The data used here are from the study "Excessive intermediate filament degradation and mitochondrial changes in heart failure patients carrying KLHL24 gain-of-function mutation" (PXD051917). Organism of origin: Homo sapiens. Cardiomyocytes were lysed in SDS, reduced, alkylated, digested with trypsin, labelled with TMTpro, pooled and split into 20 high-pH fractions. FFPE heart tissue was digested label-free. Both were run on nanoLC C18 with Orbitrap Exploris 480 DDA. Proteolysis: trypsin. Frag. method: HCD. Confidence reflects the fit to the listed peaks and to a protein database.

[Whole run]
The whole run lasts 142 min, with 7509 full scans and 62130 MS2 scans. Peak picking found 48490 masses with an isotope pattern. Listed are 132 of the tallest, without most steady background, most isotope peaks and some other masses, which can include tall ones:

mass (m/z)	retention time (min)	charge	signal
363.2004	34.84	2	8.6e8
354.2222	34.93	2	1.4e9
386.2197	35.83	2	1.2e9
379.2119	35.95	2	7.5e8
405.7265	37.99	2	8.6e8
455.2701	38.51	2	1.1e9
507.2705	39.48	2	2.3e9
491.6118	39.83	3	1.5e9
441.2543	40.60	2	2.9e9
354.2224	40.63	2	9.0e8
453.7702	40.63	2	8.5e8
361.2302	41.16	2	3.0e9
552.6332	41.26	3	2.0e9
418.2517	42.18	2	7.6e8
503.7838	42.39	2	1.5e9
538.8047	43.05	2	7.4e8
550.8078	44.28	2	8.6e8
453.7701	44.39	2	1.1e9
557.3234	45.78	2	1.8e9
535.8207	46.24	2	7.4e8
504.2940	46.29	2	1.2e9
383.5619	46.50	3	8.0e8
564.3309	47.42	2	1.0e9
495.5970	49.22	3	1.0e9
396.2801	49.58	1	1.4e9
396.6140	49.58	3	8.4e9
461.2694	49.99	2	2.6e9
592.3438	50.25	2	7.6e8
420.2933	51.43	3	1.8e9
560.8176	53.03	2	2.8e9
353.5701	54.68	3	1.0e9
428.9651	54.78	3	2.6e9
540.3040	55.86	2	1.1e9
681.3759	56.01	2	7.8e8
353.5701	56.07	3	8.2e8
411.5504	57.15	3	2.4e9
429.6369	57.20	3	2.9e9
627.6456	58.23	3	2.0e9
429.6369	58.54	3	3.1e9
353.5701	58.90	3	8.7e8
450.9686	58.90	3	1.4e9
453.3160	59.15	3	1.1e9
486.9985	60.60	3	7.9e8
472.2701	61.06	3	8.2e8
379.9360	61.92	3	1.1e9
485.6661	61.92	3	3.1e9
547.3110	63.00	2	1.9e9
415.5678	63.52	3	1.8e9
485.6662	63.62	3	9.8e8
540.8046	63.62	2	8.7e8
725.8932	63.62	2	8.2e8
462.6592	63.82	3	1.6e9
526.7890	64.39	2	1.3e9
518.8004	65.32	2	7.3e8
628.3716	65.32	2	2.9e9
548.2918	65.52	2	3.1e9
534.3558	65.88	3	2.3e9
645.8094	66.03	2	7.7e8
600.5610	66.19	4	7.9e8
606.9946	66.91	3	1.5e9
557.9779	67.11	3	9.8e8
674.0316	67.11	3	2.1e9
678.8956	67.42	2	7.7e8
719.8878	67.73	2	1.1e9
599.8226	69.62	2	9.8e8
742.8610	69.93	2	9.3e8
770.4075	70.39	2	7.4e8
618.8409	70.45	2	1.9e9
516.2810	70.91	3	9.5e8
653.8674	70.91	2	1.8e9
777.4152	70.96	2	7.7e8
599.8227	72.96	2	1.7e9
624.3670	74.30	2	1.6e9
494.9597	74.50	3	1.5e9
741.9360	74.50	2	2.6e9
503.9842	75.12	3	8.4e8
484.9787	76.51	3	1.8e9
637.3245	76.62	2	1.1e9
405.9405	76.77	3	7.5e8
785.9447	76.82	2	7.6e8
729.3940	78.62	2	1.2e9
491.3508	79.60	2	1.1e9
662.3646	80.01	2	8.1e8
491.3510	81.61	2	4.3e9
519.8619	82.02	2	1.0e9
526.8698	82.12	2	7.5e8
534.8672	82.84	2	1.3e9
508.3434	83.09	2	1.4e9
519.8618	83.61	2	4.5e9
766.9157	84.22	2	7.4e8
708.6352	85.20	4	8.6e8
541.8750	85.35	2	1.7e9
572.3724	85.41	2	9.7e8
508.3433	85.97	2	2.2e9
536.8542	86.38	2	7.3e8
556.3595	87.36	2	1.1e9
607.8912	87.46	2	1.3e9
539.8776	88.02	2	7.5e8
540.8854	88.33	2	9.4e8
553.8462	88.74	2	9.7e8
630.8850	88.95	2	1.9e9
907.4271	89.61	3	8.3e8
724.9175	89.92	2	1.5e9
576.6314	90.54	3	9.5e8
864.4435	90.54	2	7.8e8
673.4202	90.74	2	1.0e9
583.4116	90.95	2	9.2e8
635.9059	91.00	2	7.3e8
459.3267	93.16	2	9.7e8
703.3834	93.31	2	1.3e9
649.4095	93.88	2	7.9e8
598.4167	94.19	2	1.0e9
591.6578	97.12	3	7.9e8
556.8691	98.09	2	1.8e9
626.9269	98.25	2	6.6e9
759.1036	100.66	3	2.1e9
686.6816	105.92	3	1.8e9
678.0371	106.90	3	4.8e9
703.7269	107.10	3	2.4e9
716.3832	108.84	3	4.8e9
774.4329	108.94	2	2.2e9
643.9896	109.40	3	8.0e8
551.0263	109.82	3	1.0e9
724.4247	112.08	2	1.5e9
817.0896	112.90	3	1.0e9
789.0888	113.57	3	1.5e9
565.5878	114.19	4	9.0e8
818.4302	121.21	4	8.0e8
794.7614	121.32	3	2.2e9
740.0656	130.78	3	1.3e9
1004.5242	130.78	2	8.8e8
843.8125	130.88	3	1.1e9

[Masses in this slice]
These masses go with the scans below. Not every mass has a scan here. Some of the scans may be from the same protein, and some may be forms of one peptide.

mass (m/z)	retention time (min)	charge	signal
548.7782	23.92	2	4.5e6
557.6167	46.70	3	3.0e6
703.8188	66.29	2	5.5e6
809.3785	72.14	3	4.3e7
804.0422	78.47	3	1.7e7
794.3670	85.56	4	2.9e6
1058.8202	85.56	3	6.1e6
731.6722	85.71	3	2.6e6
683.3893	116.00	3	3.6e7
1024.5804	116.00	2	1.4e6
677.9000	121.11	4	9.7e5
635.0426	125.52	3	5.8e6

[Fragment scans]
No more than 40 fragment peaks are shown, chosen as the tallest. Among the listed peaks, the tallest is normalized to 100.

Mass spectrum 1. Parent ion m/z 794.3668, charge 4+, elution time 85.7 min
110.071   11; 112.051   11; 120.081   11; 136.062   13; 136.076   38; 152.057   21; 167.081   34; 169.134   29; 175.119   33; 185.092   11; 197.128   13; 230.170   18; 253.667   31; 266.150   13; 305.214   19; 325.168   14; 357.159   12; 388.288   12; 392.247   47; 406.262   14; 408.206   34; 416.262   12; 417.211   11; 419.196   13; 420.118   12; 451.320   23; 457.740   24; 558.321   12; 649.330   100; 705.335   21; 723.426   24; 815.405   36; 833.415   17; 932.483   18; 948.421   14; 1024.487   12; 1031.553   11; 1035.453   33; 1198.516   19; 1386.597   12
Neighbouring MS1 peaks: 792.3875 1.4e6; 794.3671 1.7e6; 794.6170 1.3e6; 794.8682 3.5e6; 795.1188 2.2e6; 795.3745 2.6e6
Ions assigned:
136.076 → imm. Y
167.081 → internal PS-H2O
169.134 → internal PV-CO
175.119 → y1
185.092 → internal PS
197.128 → internal PV
305.214 → whole tag
357.159 → internal PVC[Carbamidomethyl]
392.247 → b1
416.262 → y3
420.118 → internal C[Carbamidomethyl]GSD
649.330 → b3
705.335 → y5
815.405 → b5-H2O
833.415 → b5
932.483 → b6
948.421 → y7
1031.553 → b7
1035.453 → y8
1198.516 → y9
1386.597 → y11
Possible sequences: {"[TMTpro]-SPC[Carbamidomethyl]PSVVAPVC[Carbamidomethyl]GSDASTYSNEC[Carbamidomethyl]ELQR": "fairly high, 90%"}
Source protein: Agrin (AGRN, O00468)

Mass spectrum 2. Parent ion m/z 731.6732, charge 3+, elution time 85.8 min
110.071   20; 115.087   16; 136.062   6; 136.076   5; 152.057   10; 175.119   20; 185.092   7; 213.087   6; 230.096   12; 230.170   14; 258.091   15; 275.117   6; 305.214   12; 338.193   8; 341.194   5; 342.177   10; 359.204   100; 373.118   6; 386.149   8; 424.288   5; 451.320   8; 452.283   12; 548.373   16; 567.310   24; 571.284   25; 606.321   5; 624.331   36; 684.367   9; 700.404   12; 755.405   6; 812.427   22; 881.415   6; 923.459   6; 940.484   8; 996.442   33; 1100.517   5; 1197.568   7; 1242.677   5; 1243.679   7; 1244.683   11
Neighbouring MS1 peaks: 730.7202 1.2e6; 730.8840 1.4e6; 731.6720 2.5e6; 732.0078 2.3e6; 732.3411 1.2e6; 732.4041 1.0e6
Ions assigned:
175.119 → y1
185.092 → internal PS
213.087 → internal DP
230.096 → internal PC[Carbamidomethyl]-CO
258.091 → internal PC[Carbamidomethyl]
305.214 → whole tag
341.194 → y3-H2O
342.177 → y3-NH3
359.204 → y3
373.118 → internal PC[Carbamidomethyl]D
386.149 → internal PC[Carbamidomethyl]Q
424.288 → a1
452.283 → b1
567.310 → b2
571.284 → y5
606.321 → b3-H2O
624.331 → b3
684.367 → y6
755.405 → y7
812.427 → y8
881.415 → b5
923.459 → y9-NH3
940.484 → y9
996.442 → b6
1100.517 → y10
1197.568 → y11
Possible sequences: {"[TMTpro]-FDGPC[Carbamidomethyl]DPC[Carbamidomethyl]QGALPDPSR": "high, 99%"}
Source protein: Agrin (AGRN, O00468)

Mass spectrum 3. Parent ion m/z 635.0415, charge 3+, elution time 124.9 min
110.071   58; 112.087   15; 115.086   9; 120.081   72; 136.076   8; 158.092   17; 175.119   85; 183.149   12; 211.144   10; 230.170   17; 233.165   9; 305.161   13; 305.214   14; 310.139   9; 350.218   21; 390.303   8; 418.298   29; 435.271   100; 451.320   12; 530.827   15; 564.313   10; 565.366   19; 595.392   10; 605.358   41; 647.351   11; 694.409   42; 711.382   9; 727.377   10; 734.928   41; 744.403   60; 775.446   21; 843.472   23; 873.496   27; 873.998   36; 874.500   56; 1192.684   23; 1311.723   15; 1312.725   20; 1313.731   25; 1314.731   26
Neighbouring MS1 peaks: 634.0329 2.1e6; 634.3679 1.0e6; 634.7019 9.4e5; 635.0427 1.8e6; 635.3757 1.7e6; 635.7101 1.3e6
Ions assigned:
112.087 → imm. R-NH3
120.081 → imm. F
158.092 → y1-NH3
175.119 → y1
183.149 → internal PL-CO
211.144 → internal PL
305.161 → y2-NH3
305.214 → whole tag
310.139 → internal PPD
390.303 → a1
418.298 → b1
435.271 → y3
530.827 → b6^2+
565.366 → b2
605.358 → y10^2+
647.351 → y5
694.409 → b3
727.377 → y6-NH3
734.928 → b10^2+
744.403 → y6
843.472 → y7
1192.684 → y10-NH3
Possible sequences: {"[TMTpro]-LFEPLRVPPDLFR": "high, 99%"}
Source protein: Popeye domain-containing protein 1 (POPDC1, Q8NE79)

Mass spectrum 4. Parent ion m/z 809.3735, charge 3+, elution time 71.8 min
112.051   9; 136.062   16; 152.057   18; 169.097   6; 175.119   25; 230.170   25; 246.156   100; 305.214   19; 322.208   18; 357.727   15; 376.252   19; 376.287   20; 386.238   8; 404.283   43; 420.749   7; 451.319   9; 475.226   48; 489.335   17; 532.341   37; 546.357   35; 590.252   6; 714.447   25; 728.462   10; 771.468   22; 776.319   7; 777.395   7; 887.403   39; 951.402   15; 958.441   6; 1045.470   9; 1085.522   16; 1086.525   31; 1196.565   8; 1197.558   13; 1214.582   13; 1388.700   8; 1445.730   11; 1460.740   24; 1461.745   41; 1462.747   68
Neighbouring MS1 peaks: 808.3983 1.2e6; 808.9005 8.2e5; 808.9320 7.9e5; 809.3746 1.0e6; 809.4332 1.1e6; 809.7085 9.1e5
Ions assigned:
175.119 → y1
305.214 → whole tag
376.252 → b1
489.335 → b2
546.357 → b3
714.447 → b5
771.468 → b6
887.403 → y8-CH4SO
951.402 → y8
958.441 → y9-CH4SO
1045.470 → y10-CH4SO
Possible sequences: {"[TMTpro]-ALGPAGC[Carbamidomethyl]EADASAPATC[Carbamidomethyl]AEM[Oxidation]R": "fairly high, 90%"}
Source protein: Agrin (AGRN, O00468)

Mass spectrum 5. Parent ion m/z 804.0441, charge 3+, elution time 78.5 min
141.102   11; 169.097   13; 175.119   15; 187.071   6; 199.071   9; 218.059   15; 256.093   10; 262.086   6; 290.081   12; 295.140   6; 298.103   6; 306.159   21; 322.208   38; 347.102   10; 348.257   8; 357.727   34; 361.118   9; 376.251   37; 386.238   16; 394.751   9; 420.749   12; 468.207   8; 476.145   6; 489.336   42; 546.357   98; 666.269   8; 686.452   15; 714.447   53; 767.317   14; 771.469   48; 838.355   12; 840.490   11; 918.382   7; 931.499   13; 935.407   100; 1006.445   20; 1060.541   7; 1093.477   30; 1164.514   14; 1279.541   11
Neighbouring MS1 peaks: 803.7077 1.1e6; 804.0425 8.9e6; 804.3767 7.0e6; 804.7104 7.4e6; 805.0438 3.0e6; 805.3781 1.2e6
Compared with scan 4, this peptide measures about 15.99 Da lighter. The peaks in common include scan 4's b1, b2, b3, b5, b6 and y1. Shifted by that mass: scan 4's y8 to 935.407.
Ions assigned:
141.102 → internal PA-CO
169.097 → internal PA
175.119 → y1
187.071 → internal AD
218.059 → internal GC[Carbamidomethyl]
262.086 → internal TC[Carbamidomethyl]
290.081 → internal C[Carbamidomethyl]E
306.159 → y2
347.102 → internal GC[Carbamidomethyl]E
348.257 → a1
361.118 → internal C[Carbamidomethyl]EA
376.251 → b1
468.207 → y8^2+
476.145 → internal C[Carbamidomethyl]EAD
489.336 → b2
546.357 → b3
666.269 → y5
686.452 → a5
714.447 → b5
767.317 → y6
771.469 → b6
838.355 → y7
918.382 → y8-NH3
931.499 → b7
935.407 → y8
1006.445 → y9
1060.541 → b8
1093.477 → y10
1164.514 → y11
1279.541 → y12
Possible sequences: {"[TMTpro]-ALGPAGC[Carbamidomethyl]EADASAPATC[Carbamidomethyl]AEMR": "high, 99%"}
Source protein: Agrin (AGRN, O00468)

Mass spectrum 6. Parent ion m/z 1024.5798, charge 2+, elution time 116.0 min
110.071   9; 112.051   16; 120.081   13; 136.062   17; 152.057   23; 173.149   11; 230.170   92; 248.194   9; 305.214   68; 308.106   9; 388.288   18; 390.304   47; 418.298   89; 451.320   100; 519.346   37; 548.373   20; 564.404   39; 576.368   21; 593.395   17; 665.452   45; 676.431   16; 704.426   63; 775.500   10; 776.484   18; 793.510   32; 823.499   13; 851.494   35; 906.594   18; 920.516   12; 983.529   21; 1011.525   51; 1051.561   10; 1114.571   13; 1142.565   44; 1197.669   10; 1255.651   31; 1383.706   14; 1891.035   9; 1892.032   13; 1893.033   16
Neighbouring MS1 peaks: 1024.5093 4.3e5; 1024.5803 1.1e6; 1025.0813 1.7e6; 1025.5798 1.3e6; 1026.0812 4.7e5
Ions assigned:
120.081 → imm. F
305.214 → whole tag
308.106 → internal FC[Carbamidomethyl]
390.304 → a1
418.298 → b1
451.320 → y1
519.346 → b2
548.373 → a3
564.404 → y2
576.368 → b3
665.452 → y3
676.431 → a4
704.426 → b4
775.500 → y4-H2O
776.484 → y4-NH3
793.510 → y4
823.499 → a5
851.494 → b5
906.594 → y5
983.529 → a6
1011.525 → b6
1114.571 → a7
1142.565 → b7
1197.669 → y7
1255.651 → b8
1383.706 → b9
Possible sequences: {"[TMTpro]-LTGQFC[Carbamidomethyl]MIQTLK[TMTpro]": "high, 99%"}
Source protein: Popeye domain-containing protein 1 (POPDC1, Q8NE79)

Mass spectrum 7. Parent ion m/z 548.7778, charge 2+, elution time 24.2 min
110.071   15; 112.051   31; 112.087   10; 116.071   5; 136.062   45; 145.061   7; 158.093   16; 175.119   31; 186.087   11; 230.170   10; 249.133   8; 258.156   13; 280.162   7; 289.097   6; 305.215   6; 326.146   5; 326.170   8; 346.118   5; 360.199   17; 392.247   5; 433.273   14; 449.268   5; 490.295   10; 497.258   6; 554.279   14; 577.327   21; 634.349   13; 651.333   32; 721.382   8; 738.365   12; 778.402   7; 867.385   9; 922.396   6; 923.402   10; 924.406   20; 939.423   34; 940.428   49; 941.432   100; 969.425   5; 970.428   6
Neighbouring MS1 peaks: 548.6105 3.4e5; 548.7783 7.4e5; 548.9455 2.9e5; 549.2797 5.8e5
Ions assigned:
112.087 → imm. R-NH3
158.093 → y1-NH3
175.119 → y1
305.215 → whole tag
360.199 → y3
392.247 → b1
449.268 → b2
577.327 → b3
Possible sequences: {"[TMTpro]-SGQC[Carbamidomethyl]QGR": "fairly high, 90%"}
Source protein: Agrin (AGRN, O00468)
Probably co-isolated: [TMTpro]-QGSGSGQSPGHGQR (3+, m/z 548.61): b2 490.295, y4 497.258, y5 554.279, b4 634.349, y6 651.333, b5 721.382, y7 738.365, b6 778.402

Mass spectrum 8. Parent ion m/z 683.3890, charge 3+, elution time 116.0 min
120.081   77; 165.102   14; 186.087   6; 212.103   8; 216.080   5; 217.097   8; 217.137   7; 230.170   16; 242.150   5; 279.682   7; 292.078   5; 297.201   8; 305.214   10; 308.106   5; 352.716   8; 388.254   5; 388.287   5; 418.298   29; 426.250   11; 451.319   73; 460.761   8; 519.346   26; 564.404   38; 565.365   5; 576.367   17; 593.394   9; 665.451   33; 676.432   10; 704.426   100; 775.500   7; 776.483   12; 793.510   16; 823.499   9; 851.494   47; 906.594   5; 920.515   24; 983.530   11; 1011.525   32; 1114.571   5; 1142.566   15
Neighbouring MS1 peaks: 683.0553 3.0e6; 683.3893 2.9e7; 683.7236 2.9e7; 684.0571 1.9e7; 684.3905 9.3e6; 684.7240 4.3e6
The same neutral mass as scan 6, in a different charge state and at about the same time. The peaks in common include scan 6's b5, b6, b7, y1, y2, y3, y4 and y5.
Ions assigned:
120.081 → imm. F
186.087 → internal GQ
242.150 → internal IQ
292.078 → internal C[Carbamidomethyl]M
305.214 → whole tag
308.106 → internal FC[Carbamidomethyl]
388.254 → y4-H2O^2+
418.298 → b1
451.319 → y1
519.346 → b2
564.404 → y2
576.367 → b3
665.451 → y3
676.432 → a4
704.426 → b4
775.500 → y4-H2O
776.483 → y4-NH3
793.510 → y4
823.499 → a5
851.494 → b5
906.594 → y5
983.530 → a6
1011.525 → b6
1114.571 → a7
1142.566 → b7
Possible sequences: {"[TMTpro]-LTGQFC[Carbamidomethyl]MIQTLK[TMTpro]": "high, 99%"}
Source protein: Popeye domain-containing protein 1 (POPDC1, Q8NE79)

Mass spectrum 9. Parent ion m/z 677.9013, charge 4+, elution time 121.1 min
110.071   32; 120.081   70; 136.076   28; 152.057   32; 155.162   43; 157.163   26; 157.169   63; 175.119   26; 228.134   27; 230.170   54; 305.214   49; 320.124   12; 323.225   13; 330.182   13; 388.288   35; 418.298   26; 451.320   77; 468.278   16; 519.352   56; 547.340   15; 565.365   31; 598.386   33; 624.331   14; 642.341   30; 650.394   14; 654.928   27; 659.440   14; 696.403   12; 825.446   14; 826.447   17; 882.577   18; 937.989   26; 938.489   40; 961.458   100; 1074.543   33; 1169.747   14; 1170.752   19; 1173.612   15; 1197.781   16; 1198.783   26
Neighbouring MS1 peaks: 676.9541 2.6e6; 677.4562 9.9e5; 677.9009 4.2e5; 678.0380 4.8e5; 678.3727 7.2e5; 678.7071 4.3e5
Ions assigned:
120.081 → imm. F
136.076 → imm. Y
228.134 → internal VQ
305.214 → whole tag
320.124 → internal FGD
451.320 → y1
468.278 → b1
519.352 → y4^2+
598.386 → y6^2+
624.331 → b3-H2O
642.341 → b3
654.928 → y7^2+
961.458 → b6
1074.543 → b7
1173.612 → b8
Possible sequences: {"[TMTpro]-YSSFGDLVQVLGTPGK[TMTpro]K[TMTpro]": "high, 99%"}
Source protein: NHL repeat-containing protein 3 (NHLRC3, Q5JS37)

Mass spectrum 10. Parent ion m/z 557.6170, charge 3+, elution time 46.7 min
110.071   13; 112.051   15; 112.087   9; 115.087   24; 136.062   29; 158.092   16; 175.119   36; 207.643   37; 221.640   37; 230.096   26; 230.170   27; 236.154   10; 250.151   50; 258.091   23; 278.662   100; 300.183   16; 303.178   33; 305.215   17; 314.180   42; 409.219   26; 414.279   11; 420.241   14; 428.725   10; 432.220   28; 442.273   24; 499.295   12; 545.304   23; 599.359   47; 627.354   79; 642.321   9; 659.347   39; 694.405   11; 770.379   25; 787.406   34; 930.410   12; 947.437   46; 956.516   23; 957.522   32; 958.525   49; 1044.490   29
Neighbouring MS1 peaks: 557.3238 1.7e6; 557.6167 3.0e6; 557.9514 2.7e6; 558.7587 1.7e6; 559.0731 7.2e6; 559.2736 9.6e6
Ions assigned:
110.071 → imm. H
112.087 → imm. R-NH3
158.092 → y1-NH3
175.119 → y1
221.640 → b1^2+
230.096 → internal PC[Carbamidomethyl]-CO
250.151 → b2^2+
258.091 → internal PC[Carbamidomethyl]
278.662 → b3^2+
303.178 → y3
305.215 → whole tag
314.180 → b4^2+
414.279 → a1
432.220 → y4
442.273 → b1
499.295 → b2
545.304 → y5
599.359 → a4
627.354 → b4
642.321 → y6-NH3
659.347 → y6
770.379 → y7-NH3
787.406 → y7
930.410 → y8-NH3
947.437 → y8
1044.490 → y9
Possible sequences: {"[TMTpro]-HGGAPC[Carbamidomethyl]QNLEAGR": "high, 99%"}
Source protein: Agrin (AGRN, O00468)

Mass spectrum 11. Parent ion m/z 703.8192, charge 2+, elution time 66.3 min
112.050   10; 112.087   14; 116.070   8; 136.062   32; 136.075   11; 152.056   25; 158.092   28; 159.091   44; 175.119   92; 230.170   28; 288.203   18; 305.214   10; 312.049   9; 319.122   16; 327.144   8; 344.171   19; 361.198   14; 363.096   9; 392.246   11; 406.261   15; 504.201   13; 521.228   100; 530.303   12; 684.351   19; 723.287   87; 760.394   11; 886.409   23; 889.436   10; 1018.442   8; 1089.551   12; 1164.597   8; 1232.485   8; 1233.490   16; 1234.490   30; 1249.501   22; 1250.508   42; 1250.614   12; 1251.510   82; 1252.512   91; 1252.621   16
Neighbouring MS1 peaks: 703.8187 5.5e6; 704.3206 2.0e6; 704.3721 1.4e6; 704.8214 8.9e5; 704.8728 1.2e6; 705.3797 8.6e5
Ions assigned:
112.087 → imm. R-NH3
136.075 → imm. Y
158.092 → y1-NH3
159.091 → imm. W
175.119 → y1
305.214 → whole tag
344.171 → y2-NH3
361.198 → y2
363.096 → internal SDC[Carbamidomethyl]
406.261 → b1
504.201 → y3-NH3
521.228 → y3
684.351 → b3
723.287 → y5
886.409 → b5
Possible sequences: {"[TMTpro]-TYDSDC[Carbamidomethyl]WR": "high, 99%"}
Source protein: Agrin (AGRN, O00468)

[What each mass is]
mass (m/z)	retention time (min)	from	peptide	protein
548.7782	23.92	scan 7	[TMTpro]-SGQC[Carbamidomethyl]QGR	AGRN
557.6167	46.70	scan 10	[TMTpro]-HGGAPC[Carbamidomethyl]QNLEAGR	AGRN
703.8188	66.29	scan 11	[TMTpro]-TYDSDC[Carbamidomethyl]WR	AGRN
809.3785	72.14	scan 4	[TMTpro]-ALGPAGC[Carbamidomethyl]EADASAPATC[Carbamidomethyl]AEM[Oxidation]R	AGRN
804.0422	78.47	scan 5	[TMTpro]-ALGPAGC[Carbamidomethyl]EADASAPATC[Carbamidomethyl]AEMR	AGRN
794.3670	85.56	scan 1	[TMTpro]-SPC[Carbamidomethyl]PSVVAPVC[Carbamidomethyl]GSDASTYSNEC[Carbamidomethyl]ELQR	AGRN
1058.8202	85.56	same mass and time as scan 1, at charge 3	[TMTpro]-SPC[Carbamidomethyl]PSVVAPVC[Carbamidomethyl]GSDASTYSNEC[Carbamidomethyl]ELQR	AGRN
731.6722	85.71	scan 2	[TMTpro]-FDGPC[Carbamidomethyl]DPC[Carbamidomethyl]QGALPDPSR	AGRN
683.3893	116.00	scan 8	[TMTpro]-LTGQFC[Carbamidomethyl]MIQTLK[TMTpro]	POPDC1
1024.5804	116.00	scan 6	[TMTpro]-LTGQFC[Carbamidomethyl]MIQTLK[TMTpro]	POPDC1
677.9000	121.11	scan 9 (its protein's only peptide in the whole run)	[TMTpro]-YSSFGDLVQVLGTPGK[TMTpro]K[TMTpro]	NHLRC3 (rests on one peptide)
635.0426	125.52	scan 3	[TMTpro]-LFEPLRVPPDLFR	POPDC1

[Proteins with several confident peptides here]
- Scans 1, 2, 4, 5, 7, 10 and 11: 6 peptides of Agrin (AGRN, O00468). These scans cover residues 200-225, 313-329, 386-392, 435-442, 885-905 and 1559-1571 of its 2068 residues.
- Scans 3, 6 and 8: 2 peptides of Popeye domain-containing protein 1 (POPDC1, Q8NE79). These scans cover residues 131-143 and 145-156 of its 360 residues.